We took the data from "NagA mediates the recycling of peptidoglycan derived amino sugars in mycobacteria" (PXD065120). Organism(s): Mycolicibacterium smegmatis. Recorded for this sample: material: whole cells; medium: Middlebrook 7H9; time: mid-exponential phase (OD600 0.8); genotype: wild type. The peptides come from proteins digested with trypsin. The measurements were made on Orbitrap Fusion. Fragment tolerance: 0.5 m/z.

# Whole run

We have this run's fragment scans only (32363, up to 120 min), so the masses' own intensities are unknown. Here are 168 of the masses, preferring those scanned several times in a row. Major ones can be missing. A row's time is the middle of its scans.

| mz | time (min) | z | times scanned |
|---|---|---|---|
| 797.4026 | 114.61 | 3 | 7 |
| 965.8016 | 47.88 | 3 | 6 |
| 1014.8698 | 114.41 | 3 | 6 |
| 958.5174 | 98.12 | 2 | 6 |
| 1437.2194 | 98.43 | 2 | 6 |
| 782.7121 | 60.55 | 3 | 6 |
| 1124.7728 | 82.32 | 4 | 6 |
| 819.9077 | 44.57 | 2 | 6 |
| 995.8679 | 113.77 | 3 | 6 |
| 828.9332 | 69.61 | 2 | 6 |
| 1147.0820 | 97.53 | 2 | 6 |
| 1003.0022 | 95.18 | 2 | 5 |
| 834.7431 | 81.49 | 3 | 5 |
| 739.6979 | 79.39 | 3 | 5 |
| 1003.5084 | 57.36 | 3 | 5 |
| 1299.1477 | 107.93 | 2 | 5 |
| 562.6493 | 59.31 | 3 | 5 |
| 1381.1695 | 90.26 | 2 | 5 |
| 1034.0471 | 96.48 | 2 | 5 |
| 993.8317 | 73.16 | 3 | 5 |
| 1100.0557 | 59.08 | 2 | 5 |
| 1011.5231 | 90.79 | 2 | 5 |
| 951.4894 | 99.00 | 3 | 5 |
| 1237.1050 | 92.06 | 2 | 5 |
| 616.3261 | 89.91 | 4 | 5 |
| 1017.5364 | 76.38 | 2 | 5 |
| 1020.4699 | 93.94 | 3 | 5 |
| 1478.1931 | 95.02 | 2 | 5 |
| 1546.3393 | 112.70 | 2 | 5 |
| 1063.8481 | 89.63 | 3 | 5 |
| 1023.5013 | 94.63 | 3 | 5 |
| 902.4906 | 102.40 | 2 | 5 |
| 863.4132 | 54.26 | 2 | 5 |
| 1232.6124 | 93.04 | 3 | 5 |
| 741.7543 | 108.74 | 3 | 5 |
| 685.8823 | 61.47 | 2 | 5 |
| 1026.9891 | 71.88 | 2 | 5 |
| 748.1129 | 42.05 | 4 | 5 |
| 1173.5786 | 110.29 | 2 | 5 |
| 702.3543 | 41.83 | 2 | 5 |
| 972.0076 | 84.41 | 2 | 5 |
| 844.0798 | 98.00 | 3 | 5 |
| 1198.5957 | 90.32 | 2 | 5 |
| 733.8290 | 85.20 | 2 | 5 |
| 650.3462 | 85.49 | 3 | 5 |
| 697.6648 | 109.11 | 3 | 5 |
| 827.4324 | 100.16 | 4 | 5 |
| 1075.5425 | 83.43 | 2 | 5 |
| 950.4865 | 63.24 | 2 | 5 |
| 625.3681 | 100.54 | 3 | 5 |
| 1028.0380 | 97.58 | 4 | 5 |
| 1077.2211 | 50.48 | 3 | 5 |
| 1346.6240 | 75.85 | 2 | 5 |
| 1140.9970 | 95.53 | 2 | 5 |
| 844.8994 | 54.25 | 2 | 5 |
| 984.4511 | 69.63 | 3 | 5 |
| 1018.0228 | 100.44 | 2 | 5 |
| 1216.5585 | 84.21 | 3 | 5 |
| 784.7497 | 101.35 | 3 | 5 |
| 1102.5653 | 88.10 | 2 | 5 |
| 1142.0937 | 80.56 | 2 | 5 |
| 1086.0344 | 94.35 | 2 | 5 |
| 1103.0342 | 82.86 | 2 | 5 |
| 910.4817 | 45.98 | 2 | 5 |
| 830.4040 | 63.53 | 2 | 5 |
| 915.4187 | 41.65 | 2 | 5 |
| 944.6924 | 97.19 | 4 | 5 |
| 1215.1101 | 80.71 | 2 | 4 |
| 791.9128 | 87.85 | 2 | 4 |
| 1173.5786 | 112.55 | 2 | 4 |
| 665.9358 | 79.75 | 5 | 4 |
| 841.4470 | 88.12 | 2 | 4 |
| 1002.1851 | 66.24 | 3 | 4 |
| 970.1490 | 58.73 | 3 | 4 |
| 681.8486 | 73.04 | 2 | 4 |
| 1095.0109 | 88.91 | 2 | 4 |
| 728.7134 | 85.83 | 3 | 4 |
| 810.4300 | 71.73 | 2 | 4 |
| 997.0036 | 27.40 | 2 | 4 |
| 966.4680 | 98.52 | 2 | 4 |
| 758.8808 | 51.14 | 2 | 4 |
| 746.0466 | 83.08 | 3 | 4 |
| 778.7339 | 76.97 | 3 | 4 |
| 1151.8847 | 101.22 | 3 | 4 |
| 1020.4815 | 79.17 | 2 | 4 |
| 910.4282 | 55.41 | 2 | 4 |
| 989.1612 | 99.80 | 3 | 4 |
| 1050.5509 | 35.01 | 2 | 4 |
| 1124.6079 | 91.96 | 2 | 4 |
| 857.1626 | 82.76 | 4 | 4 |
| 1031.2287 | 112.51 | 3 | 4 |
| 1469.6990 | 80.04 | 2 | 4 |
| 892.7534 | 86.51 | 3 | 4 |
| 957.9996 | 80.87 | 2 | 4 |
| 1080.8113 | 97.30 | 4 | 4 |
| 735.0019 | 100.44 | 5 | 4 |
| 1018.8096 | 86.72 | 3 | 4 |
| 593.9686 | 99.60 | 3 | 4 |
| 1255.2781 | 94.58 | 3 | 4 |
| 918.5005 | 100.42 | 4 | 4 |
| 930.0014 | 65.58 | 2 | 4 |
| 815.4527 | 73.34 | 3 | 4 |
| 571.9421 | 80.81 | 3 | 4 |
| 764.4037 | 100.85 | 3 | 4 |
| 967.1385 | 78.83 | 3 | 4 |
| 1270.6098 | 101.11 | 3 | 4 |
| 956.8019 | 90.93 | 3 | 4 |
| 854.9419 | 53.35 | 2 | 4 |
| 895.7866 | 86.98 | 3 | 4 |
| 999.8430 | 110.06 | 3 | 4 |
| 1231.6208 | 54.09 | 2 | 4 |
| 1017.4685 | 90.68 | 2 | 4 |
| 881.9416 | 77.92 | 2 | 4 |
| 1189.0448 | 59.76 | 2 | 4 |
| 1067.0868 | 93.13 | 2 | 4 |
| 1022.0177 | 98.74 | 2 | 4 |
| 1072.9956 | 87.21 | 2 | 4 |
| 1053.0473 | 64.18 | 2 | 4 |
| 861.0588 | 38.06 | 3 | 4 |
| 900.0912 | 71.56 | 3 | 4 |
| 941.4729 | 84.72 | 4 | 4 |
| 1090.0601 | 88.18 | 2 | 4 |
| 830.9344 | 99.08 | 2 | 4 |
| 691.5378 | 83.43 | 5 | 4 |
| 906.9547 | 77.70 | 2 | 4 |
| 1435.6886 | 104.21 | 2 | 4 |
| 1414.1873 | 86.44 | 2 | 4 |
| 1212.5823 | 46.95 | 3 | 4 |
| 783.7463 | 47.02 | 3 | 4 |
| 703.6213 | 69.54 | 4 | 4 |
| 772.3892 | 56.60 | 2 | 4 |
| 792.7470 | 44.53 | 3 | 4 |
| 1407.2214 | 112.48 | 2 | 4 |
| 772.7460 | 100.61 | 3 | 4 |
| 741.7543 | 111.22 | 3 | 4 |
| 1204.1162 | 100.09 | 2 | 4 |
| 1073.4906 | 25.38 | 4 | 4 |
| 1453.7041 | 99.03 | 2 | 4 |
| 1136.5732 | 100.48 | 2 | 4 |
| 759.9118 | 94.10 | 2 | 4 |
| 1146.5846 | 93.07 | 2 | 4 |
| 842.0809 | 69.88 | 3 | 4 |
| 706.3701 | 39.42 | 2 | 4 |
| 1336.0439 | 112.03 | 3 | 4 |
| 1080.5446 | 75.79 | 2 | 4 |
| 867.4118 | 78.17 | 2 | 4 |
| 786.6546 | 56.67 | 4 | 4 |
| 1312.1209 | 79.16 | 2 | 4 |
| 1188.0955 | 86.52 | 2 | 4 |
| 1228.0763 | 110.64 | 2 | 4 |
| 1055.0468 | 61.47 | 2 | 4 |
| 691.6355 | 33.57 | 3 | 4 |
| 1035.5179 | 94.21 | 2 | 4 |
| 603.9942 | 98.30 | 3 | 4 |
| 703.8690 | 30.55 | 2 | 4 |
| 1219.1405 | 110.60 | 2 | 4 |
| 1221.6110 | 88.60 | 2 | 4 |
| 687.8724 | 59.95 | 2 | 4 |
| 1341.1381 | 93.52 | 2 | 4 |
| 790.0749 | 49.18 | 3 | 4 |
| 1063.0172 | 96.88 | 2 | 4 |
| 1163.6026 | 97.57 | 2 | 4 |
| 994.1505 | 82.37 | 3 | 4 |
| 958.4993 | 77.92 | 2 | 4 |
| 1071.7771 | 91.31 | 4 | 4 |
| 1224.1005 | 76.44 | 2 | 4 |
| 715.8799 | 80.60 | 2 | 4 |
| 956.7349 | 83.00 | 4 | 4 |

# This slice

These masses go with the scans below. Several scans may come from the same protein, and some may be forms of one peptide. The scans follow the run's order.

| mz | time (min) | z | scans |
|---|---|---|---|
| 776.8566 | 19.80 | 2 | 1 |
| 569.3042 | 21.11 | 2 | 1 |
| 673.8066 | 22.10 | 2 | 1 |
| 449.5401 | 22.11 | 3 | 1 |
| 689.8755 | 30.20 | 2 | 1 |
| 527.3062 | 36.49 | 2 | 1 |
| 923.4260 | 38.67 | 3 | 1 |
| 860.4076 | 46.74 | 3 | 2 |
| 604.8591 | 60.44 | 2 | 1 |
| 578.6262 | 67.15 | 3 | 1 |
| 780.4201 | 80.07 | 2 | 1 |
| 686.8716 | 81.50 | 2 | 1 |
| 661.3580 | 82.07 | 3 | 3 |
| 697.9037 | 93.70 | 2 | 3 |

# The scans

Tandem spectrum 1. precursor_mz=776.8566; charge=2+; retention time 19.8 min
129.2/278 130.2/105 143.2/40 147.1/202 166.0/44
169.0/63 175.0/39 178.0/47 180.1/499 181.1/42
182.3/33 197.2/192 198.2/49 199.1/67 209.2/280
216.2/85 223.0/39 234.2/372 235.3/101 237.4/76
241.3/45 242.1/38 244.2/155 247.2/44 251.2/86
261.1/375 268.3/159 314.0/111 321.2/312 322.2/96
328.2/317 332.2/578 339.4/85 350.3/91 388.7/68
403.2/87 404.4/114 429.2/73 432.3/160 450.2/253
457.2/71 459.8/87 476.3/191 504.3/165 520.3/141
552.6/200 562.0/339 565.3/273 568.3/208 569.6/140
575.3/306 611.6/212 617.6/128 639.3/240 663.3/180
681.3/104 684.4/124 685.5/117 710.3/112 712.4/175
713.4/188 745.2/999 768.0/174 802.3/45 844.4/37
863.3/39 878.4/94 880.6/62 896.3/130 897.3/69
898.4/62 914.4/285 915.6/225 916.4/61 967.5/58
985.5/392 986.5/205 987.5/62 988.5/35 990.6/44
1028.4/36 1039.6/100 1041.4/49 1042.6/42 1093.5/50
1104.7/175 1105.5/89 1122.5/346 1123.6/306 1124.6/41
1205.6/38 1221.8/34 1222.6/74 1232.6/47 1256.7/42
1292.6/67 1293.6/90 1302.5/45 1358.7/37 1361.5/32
Peak annotations: 147.1 -> y1+, 234.2 -> y2+, 261.1 -> b2+, 321.2 -> y3+, 332.2 -> b3+, 403.2 -> a4+, 432.3 -> y4-H2O+, 450.2 -> y4+, 562.0 -> y10++, 565.3 -> y5+, 568.3 -> b5+, 611.6 -> y11++, 639.3 -> b6+, 663.3 -> y6-NH3+, 768.0 -> parent-H2O++, 914.4 -> y8+, 967.5 -> y9-H2O+, 985.5 -> y9+, 986.5 -> y9+ isotope, 988.5 -> b9+, 1105.5 -> y10-NH3+, 1122.5 -> y10+, 1123.6 -> y10+ isotope, 1232.6 -> b11+, 1292.6 -> y12+
Ranked matches:
* LM[Oxidation]AVHAHPDDESSK - near certain, 99%
Source protein: Mycothiol S-conjugate amidase (mca, A0R2W9)

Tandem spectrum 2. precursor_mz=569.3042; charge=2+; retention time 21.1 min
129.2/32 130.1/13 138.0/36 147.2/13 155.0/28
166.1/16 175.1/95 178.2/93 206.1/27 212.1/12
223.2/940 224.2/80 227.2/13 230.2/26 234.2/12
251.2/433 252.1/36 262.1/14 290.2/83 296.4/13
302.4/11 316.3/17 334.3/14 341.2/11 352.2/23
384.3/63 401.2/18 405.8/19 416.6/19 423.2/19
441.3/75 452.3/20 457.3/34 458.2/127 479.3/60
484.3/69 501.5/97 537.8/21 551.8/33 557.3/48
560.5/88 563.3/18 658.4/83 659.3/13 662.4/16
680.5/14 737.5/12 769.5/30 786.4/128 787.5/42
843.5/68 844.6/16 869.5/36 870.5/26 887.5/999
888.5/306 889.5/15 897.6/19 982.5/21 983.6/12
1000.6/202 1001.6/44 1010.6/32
Peak annotations: 175.1 -> y1+, 223.2 -> a2+, 251.2 -> b2+, 352.2 -> b3+, 384.3 -> y3-NH3+, 401.2 -> y3+, 441.3 -> y4-NH3+, 458.2 -> y4+, 557.3 -> y5+, 560.5 -> parent-H2O++, 658.4 -> y6+, 659.3 -> y6+ isotope, 769.5 -> y7-NH3+, 786.4 -> y7+, 787.5 -> y7+ isotope, 869.5 -> y8-H2O+, 887.5 -> y8+, 888.5 -> y8+ isotope, 982.5 -> y9-H2O+, 1000.6 -> y9+, 1001.6 -> y9+ isotope
Ranked matches:
* HITQTVGPER - near certain, 99%
Source protein: N-acetylglucosamine-6-phosphate deacetylase (nagA, A0QU89)

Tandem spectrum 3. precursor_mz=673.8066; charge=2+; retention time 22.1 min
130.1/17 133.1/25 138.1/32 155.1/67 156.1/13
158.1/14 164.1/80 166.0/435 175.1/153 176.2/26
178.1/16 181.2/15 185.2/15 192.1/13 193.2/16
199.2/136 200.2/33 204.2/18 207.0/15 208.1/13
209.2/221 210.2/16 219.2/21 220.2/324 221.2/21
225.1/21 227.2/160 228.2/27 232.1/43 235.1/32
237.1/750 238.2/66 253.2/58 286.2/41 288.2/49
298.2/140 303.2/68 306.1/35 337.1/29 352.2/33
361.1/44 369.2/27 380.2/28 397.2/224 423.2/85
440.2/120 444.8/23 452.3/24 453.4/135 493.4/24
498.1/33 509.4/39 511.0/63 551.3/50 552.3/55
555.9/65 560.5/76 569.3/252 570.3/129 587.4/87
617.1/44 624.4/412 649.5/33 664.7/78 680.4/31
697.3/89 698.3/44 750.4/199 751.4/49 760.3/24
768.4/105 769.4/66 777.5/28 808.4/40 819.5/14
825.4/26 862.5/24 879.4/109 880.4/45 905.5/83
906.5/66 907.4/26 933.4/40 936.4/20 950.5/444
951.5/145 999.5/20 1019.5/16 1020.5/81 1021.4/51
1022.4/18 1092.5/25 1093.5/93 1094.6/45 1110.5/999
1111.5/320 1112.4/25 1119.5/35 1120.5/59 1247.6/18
Peak annotations: 175.1 -> y1+, 209.2 -> a2+, 219.2 -> b2-H2O+, 237.1 -> b2+, 286.2 -> y2-NH3+, 303.2 -> y2+, 369.2 -> a3+, 397.2 -> b3+, 423.2 -> y3-NH3+, 440.2 -> y3+ or a4+, 569.3 -> y4-H2O+ or a5+, 587.4 -> y4+, 624.4 -> y9++, 750.4 -> y5+, 751.4 -> y5+ isotope, 760.3 -> b6+, 862.5 -> y6-NH3+, 879.4 -> y6+, 880.4 -> y6+ isotope, 907.4 -> b7+, 933.4 -> y7-NH3+, 950.5 -> y7+, 951.5 -> y7+ isotope, 1092.5 -> y8-H2O+, 1093.5 -> y8-NH3+, 1094.6 -> y8-NH3+ isotope, 1110.5 -> y8+, 1111.5 -> y8+ isotope
Ranked matches:
* VHC[Carbamidomethyl]AEYFHQR - near certain, 99%
Source protein: Mycothiol S-conjugate amidase (mca, A0R2W9)

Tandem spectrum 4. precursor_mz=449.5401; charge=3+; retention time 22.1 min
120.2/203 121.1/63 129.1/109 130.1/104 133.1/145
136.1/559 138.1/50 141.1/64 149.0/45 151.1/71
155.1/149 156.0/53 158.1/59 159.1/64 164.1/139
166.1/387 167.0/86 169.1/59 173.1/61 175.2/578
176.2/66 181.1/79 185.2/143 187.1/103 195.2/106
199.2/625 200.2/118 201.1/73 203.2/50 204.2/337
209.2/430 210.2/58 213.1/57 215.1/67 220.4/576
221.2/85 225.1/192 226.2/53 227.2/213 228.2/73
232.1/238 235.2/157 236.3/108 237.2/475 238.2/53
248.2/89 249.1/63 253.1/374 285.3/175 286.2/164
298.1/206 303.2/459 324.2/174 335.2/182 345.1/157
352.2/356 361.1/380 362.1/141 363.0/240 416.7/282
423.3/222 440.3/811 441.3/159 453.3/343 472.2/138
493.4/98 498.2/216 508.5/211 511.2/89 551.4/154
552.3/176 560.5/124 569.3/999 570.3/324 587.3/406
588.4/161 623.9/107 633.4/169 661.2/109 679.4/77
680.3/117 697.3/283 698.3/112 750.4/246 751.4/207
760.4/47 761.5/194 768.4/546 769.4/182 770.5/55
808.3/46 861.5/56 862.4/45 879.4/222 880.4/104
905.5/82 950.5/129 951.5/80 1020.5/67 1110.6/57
Same neutral mass as scan 3, in a different charge state and at about the same time. Shared peaks include that scan's b6+, y1+, y2+, y4+, y5+, y6+, y7+ and y8+.
Peak annotations: 120.2 -> immonium F, 136.1 -> immonium Y, 158.1 -> y1-NH3+, 175.2 -> y1+, 199.2 -> b3++, 209.2 -> a2+, 237.2 -> b2+, 303.2 -> y2+, 440.3 -> y3+, 441.3 -> y3+ isotope, 569.3 -> y4-H2O+, 570.3 -> y4-H2O+ isotope, 587.3 -> y4+, 588.4 -> y4+ isotope, 750.4 -> y5+, 760.4 -> b6+, 861.5 -> y6-H2O+, 879.4 -> y6+, 880.4 -> y6+ isotope, 950.5 -> y7+, 951.5 -> y7+ isotope, 1110.6 -> y8+
Ranked matches:
* VHC[Carbamidomethyl]AEYFHQR - near certain, 99%
Source protein: Mycothiol S-conjugate amidase (mca, A0R2W9)

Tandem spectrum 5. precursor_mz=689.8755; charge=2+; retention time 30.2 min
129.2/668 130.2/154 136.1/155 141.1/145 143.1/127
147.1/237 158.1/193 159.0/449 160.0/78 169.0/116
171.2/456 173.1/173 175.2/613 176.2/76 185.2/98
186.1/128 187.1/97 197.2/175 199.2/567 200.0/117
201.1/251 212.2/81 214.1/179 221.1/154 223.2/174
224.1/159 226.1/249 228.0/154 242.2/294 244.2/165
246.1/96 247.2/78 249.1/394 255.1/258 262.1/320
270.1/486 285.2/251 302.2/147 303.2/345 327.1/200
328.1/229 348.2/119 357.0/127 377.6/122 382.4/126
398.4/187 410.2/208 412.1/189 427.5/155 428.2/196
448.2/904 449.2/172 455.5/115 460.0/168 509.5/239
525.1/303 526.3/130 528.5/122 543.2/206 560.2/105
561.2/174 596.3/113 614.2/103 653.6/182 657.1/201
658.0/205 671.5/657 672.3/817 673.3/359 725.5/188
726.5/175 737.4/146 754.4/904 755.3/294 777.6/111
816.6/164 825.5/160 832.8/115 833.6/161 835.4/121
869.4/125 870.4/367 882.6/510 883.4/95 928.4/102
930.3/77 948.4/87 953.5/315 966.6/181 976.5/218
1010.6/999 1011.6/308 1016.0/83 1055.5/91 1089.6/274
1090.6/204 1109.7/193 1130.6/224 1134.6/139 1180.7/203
Peak annotations: 171.2 -> a2+, 175.2 -> y1+, 199.2 -> b2+, 242.2 -> a3+, 270.1 -> b3+, 398.4 -> a5+, 560.2 -> y5+, 737.4 -> y7-NH3+, 754.4 -> y7+, 755.3 -> y7+ isotope, 825.5 -> y8+, 882.6 -> y9+, 883.4 -> y9+ isotope, 953.5 -> y10+, 1010.6 -> y11+, 1011.6 -> y11+ isotope, 1089.6 -> b13+, 1090.6 -> b13+ isotope, 1109.7 -> y12+, 1180.7 -> y13+
Ranked matches:
* VVAVGAGAPPAQADR - near certain, 99%
Source protein: N-acetylglucosamine-6-phosphate deacetylase (nagA, A0QU89)

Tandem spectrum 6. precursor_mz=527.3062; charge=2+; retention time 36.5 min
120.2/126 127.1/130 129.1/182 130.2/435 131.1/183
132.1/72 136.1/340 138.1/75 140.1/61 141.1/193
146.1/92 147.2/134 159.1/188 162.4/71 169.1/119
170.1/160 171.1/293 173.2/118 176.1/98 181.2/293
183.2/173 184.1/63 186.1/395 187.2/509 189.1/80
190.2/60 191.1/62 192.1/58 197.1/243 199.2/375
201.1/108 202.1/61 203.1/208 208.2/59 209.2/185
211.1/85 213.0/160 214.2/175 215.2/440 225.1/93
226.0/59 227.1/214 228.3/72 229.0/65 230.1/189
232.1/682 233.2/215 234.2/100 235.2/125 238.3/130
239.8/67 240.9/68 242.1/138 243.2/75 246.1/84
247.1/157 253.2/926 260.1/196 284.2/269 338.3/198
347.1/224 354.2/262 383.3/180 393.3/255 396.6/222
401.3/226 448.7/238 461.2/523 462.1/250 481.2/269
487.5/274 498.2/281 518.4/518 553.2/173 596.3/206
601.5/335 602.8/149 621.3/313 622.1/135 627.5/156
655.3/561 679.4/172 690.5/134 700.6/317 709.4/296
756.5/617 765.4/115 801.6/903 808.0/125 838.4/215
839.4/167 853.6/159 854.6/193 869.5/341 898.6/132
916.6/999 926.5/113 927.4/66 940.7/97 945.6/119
Peak annotations: 235.2 -> b2-H2O+, 253.2 -> b2+, 354.2 -> b3+, 401.3 -> y3+ or y7++, 518.4 -> parent-H2O++, 601.5 -> y5+, 700.6 -> y6+, 801.6 -> y7+, 898.6 -> y8-H2O+, 916.6 -> y8+
Ranked matches:
* HDTVTVLLR - near certain, 99%
Source protein: Isoflavone reductase (MSMEI_6573, I7GGN7)

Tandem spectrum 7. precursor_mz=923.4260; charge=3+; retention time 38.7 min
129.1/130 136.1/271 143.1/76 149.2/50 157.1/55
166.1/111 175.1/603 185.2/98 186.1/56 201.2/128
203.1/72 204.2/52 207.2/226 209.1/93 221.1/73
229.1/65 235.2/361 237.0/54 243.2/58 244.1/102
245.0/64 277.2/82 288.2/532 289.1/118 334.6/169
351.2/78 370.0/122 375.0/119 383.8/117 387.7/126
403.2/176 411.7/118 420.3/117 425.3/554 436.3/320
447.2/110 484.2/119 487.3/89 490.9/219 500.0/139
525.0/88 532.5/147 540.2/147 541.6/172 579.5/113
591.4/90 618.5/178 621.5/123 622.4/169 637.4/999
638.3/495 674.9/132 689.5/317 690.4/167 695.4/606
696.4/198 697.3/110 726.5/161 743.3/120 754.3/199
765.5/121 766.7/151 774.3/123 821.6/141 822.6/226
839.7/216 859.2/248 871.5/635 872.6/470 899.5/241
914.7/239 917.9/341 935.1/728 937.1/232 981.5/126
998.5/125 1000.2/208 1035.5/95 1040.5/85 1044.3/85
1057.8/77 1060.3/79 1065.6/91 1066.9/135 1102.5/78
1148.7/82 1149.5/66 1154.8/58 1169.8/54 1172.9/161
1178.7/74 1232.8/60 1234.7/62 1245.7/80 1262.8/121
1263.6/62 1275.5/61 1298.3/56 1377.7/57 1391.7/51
Peak annotations: 136.1 -> immonium Y, 157.1 -> y1-H2O+, 175.1 -> y1+, 277.2 -> b2+, 288.2 -> y2+, 383.8 -> b6++, 425.3 -> y3+, 436.3 -> y7++, 500.0 -> b8++, 540.2 -> y4+, 637.4 -> y5+, 638.3 -> y5+ isotope, 689.5 -> b11++, 754.3 -> y13++ or b12++, 774.3 -> y6+, 839.7 -> b14++, 871.5 -> y7+, 981.5 -> b8-NH3+, 998.5 -> b8+, 1148.7 -> y10+, 1149.5 -> y10+ isotope, 1234.7 -> a10+, 1377.7 -> b11+, 1391.7 -> y12+
Ranked matches:
* EFRPHVMTTYDENGGYPHPDHIR - near certain, 99%
Source protein: Mycothiol S-conjugate amidase (mca, A0R2W9)

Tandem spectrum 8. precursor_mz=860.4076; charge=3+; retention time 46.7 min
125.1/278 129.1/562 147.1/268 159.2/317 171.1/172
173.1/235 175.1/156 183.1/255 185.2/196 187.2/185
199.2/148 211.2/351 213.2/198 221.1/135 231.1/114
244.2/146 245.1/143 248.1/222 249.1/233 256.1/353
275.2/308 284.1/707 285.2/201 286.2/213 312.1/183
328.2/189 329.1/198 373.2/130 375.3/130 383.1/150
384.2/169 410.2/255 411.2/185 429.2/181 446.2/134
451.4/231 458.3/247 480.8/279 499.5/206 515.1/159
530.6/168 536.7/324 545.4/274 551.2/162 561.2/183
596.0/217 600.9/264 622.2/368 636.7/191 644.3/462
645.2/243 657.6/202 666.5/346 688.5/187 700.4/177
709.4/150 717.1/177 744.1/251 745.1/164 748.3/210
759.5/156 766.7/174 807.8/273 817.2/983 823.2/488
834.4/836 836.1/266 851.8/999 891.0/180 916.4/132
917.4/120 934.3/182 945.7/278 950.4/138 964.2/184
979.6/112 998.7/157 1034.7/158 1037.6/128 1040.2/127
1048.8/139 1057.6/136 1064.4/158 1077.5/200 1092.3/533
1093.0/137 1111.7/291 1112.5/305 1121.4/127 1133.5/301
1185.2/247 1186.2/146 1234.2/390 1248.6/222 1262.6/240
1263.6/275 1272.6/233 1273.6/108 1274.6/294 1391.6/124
Peak annotations: 129.1 -> y1-H2O+, 147.1 -> y1+, 159.2 -> immonium W, 183.1 -> a2+, 211.2 -> b2+, 275.2 -> y2+, 622.2 -> y5+, 666.5 -> b11++, 834.4 -> y7+, 979.6 -> b17++, 1048.8 -> y18++, 1064.4 -> y9+, 1092.3 -> y19++, 1185.2 -> y20++, 1248.6 -> y11+
Ranked matches:
* IPWSTEHLHTELADDPDDTMKK - near certain, 99%
Source protein: Isoflavone reductase (MSMEI_6573, I7GGN7)

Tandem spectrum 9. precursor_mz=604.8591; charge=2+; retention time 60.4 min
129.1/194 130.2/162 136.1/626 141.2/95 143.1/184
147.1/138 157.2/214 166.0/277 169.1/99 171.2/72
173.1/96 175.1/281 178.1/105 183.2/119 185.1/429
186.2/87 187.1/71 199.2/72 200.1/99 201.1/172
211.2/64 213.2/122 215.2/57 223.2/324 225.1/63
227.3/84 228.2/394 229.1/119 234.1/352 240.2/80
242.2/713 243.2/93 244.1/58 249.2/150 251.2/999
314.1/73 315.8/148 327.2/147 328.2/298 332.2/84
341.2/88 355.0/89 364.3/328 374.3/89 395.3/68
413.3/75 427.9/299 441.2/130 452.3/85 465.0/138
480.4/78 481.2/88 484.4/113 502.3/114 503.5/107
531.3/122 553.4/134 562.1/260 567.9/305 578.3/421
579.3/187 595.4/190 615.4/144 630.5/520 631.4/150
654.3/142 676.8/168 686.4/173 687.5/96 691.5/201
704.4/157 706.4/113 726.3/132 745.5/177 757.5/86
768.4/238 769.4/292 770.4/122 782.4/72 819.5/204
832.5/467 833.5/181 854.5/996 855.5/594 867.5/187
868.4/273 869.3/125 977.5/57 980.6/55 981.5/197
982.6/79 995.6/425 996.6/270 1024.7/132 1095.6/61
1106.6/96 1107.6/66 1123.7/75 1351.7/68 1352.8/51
Peak annotations: 157.2 -> a2+ or y1-H2O+, 175.1 -> y1+, 185.1 -> b2+, 225.1 -> b3-NH3+, 228.2 -> y2-H2O+, 242.2 -> b3+, 327.2 -> a4+, 374.3 -> y4+, 427.9 -> y10++, 452.3 -> b5+, 484.4 -> y11++, 615.4 -> y7+, 686.4 -> y8+, 687.5 -> y8+ isotope, 757.5 -> y9+, 854.5 -> y10+, 855.5 -> y10+ isotope, 1024.7 -> y12+
Ranked matches:
* ALGLPAAGLAAGAR - near certain, 99%
Source protein: N-acetylglucosamine-6-phosphate deacetylase (nagA, A0QU89)

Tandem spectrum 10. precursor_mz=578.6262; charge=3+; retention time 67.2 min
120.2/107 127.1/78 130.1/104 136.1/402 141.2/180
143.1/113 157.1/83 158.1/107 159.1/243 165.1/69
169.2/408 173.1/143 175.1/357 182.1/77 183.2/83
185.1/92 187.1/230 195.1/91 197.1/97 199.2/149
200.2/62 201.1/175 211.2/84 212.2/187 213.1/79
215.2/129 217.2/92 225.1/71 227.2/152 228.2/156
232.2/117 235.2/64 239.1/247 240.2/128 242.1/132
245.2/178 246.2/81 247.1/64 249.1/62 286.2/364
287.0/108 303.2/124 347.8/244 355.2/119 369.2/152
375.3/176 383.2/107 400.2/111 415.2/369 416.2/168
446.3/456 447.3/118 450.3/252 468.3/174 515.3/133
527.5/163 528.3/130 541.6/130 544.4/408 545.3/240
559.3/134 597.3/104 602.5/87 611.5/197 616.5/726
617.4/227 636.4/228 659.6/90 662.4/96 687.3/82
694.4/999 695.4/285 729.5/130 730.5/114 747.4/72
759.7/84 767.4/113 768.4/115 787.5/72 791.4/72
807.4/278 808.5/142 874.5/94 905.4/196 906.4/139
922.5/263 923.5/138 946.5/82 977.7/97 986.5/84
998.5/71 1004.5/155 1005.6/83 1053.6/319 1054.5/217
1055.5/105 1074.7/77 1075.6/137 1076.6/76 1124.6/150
Peak annotations: 173.1 -> b2+, 175.1 -> y1+, 232.2 -> y2+, 286.2 -> b3+, 369.2 -> y3+, 446.3 -> y12+++, 450.3 -> y4-H2O+, 468.3 -> y4+, 527.5 -> y9++, 597.3 -> y5+, 611.5 -> y11++, 694.4 -> y6+, 695.4 -> y6+ isotope, 807.4 -> y7+, 808.5 -> y7+ isotope, 922.5 -> y8+, 923.5 -> y8+ isotope, 1053.6 -> y9+, 1054.5 -> y9+ isotope, 1124.6 -> y10+
Ranked matches:
* GDILNPAMDLPEVHGR - near certain, 99%
Source protein: Mycothiol S-conjugate amidase (mca, A0R2W9)

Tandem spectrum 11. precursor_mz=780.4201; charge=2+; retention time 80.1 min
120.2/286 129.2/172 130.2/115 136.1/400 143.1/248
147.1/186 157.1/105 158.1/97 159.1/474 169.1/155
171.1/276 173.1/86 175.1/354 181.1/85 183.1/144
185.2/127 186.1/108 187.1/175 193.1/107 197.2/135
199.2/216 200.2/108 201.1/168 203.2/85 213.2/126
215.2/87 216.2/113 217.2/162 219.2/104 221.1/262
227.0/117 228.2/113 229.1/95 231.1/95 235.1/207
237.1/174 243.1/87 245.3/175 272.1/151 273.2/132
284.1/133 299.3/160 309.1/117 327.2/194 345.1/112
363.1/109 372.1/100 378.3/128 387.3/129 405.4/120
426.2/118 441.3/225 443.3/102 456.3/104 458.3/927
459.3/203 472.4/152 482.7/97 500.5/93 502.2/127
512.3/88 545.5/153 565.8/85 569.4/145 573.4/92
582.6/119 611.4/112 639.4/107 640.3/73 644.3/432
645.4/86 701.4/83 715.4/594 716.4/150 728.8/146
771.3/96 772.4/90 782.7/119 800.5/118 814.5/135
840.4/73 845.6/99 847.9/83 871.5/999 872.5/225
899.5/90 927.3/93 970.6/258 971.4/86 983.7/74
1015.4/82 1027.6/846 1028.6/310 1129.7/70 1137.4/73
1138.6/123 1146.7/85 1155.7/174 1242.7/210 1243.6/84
Peak annotations: 120.2 -> immonium F, 143.1 -> a2+, 157.1 -> y1-H2O+, 159.1 -> immonium W, 171.1 -> b2+, 175.1 -> y1+, 387.3 -> b4-H2O+, 441.3 -> y4-NH3+, 458.3 -> y4+, 459.3 -> y4+ isotope, 573.4 -> b6-NH3+, 644.3 -> y5+, 645.4 -> y5+ isotope, 715.4 -> y6+, 716.4 -> y6+ isotope, 771.3 -> parent-H2O++, 814.5 -> y7+, 871.5 -> y8+, 872.5 -> y8+ isotope, 899.5 -> b10-NH3+, 970.6 -> y9+, 971.4 -> y9+ isotope, 1027.6 -> y10+, 1028.6 -> y10+ isotope, 1138.6 -> y11-NH3+, 1155.7 -> y11+, 1242.7 -> y12+, 1243.6 -> y12+ isotope
Ranked matches:
* AVFSQGVGVAWPVSR - near certain, 99%
Source protein: Isoflavone reductase (MSMEI_6573, I7GGN7)

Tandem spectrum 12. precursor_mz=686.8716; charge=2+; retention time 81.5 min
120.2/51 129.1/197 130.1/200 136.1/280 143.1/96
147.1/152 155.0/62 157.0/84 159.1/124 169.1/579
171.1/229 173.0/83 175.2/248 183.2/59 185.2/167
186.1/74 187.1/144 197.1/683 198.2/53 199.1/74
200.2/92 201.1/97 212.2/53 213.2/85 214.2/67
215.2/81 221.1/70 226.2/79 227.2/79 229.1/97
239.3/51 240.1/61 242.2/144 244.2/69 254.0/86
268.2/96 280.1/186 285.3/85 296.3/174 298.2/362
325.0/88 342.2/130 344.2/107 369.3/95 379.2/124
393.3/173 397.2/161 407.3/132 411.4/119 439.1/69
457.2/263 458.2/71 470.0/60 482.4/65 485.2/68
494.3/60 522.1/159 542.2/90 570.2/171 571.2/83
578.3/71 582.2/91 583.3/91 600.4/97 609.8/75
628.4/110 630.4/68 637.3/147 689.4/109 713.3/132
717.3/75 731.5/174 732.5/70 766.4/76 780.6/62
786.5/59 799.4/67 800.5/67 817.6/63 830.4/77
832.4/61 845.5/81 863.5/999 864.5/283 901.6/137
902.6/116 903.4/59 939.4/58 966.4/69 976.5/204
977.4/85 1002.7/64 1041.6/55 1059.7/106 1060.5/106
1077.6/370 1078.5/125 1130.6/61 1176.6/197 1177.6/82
Peak annotations: 120.2 -> immonium F, 129.1 -> y1-H2O+, 130.1 -> y1-NH3+, 147.1 -> y1+, 169.1 -> a2+, 197.1 -> b2+, 268.2 -> a3+, 296.3 -> b3+, 369.3 -> a4+, 379.2 -> b4-H2O+, 397.2 -> b4+, 407.3 -> y3+, 482.4 -> a5+, 522.1 -> y4+, 637.3 -> y5+, 766.4 -> y6+, 863.5 -> y7+, 864.5 -> y7+ isotope, 966.4 -> b9+, 976.5 -> y8+, 977.4 -> y8+ isotope, 1060.5 -> y9-NH3+, 1077.6 -> y9+, 1078.5 -> y9+ isotope, 1176.6 -> y10+, 1177.6 -> y10+ isotope
Ranked matches:
* VPVTLPEDDLFK - near certain, 99%
Source protein: Mycothiol S-conjugate amidase (mca, A0R2W9)

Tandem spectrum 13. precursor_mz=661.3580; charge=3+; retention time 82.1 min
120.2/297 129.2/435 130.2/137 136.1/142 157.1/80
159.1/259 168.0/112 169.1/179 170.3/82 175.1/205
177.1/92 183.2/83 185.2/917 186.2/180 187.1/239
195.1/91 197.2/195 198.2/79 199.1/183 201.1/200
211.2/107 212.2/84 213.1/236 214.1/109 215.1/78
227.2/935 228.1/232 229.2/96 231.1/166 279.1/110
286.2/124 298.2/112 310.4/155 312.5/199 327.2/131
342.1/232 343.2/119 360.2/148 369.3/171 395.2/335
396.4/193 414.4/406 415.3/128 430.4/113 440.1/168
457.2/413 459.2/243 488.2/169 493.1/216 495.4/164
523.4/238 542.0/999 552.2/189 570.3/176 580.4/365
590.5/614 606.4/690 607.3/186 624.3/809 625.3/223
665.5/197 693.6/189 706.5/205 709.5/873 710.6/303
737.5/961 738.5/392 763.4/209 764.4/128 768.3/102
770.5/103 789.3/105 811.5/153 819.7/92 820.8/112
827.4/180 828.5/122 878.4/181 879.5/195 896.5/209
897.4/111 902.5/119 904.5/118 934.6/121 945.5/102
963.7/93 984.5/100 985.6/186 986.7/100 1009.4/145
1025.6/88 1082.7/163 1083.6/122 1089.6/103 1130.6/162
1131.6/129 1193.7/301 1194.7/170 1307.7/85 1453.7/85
Peak annotations: 120.2 -> immonium F, 211.2 -> b2-NH3+, 227.2 -> y2-H2O+, 327.2 -> b3+, 369.3 -> b7++, 395.2 -> y7++, 523.4 -> b5+, 580.4 -> b16+++, 606.4 -> b6-H2O+, 607.3 -> b6-H2O+ isotope, 624.3 -> b6+, 625.3 -> b6+ isotope, 737.5 -> b7+, 738.5 -> b7+ isotope, 789.3 -> y7+, 904.5 -> y8+, 963.7 -> b9+, 1193.7 -> b11+, 1194.7 -> b11+ isotope, 1453.7 -> b13+
Ranked matches:
* ARVPVTLPEDDLFKGVEP - near certain, 99%
Source protein: Mycothiol S-conjugate amidase (mca, A0R2W9)

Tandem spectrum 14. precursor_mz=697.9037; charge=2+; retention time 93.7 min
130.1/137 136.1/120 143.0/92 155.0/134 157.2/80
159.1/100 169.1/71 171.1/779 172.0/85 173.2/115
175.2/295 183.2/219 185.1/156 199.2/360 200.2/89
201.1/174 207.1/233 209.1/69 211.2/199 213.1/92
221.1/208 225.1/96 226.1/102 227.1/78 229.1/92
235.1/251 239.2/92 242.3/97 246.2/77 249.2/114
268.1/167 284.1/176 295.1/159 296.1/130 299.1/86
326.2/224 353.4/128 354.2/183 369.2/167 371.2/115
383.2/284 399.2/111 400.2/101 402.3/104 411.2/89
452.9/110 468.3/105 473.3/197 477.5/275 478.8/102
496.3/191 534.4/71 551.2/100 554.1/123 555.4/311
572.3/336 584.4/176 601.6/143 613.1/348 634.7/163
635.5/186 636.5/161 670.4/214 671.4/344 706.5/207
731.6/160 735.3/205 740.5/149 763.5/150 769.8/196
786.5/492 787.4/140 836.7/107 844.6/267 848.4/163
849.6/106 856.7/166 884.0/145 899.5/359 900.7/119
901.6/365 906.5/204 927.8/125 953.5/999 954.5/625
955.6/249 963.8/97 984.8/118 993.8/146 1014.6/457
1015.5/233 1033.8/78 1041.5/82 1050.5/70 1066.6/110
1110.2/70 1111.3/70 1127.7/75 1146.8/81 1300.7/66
Peak annotations: 171.1 -> b2+, 175.2 -> y1+, 229.1 -> y2-NH3+, 246.2 -> y2+, 268.1 -> b3+, 402.3 -> y4+, 468.3 -> a5+, 473.3 -> y5+, 496.3 -> b5+, 555.4 -> y6-NH3+ or y11-H2O++, 572.3 -> y6+, 613.1 -> y12++, 671.4 -> y7+, 786.5 -> y8+, 787.4 -> y8+ isotope, 899.5 -> y9+, 900.7 -> y9+ isotope, 1014.6 -> y10+, 1015.5 -> y10+ isotope, 1050.5 -> b11+, 1127.7 -> y11+
Ranked matches:
* LGPLDIDVVAGVAR - near certain, 99%
Source protein: N-acetylglucosamine-6-phosphate deacetylase (nagA, A0QU89)

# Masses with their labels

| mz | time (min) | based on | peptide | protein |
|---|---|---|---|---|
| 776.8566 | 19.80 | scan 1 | LM[Oxidation]AVHAHPDDESSK | mca |
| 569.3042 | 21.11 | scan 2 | HITQTVGPER | nagA |
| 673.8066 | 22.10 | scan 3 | VHC[Carbamidomethyl]AEYFHQR | mca |
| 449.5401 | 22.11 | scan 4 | VHC[Carbamidomethyl]AEYFHQR | mca |
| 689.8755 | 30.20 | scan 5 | VVAVGAGAPPAQADR | nagA |
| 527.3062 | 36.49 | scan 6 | HDTVTVLLR | Isoflavone reductase (I7GGN7) |
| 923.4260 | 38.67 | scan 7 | EFRPHVMTTYDENGGYPHPDHIR | mca |
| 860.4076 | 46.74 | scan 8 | IPWSTEHLHTELADDPDDTMKK | Isoflavone reductase (I7GGN7) |
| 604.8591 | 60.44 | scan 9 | ALGLPAAGLAAGAR | nagA |
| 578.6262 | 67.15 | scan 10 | GDILNPAMDLPEVHGR | mca |
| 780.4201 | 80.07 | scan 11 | AVFSQGVGVAWPVSR | Isoflavone reductase (I7GGN7) |
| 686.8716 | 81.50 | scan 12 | VPVTLPEDDLFK | mca |
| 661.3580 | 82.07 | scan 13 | ARVPVTLPEDDLFKGVEP | mca |
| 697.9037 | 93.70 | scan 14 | LGPLDIDVVAGVAR | nagA |

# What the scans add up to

- Scans 1, 3, 4, 7, 10, 12 and 13: 6 peptides of Mycothiol S-conjugate amidase (mca, A0R2W9). These scans cover residues 6-19, 45-60, 122-144, 223-232 and 271-288 of its 288 residues.
- Scans 2, 5, 9 and 14: 4 peptides of N-acetylglucosamine-6-phosphate deacetylase (nagA, A0QU89). These scans cover residues 27-41, 252-261, 281-294 and 341-354 of its 385 residues.
- Scans 6, 8 and 11: 3 peptides of Isoflavone reductase (MSMEI_6573, I7GGN7). These scans cover residues 35-43, 245-266 and 269-283 of its 307 residues.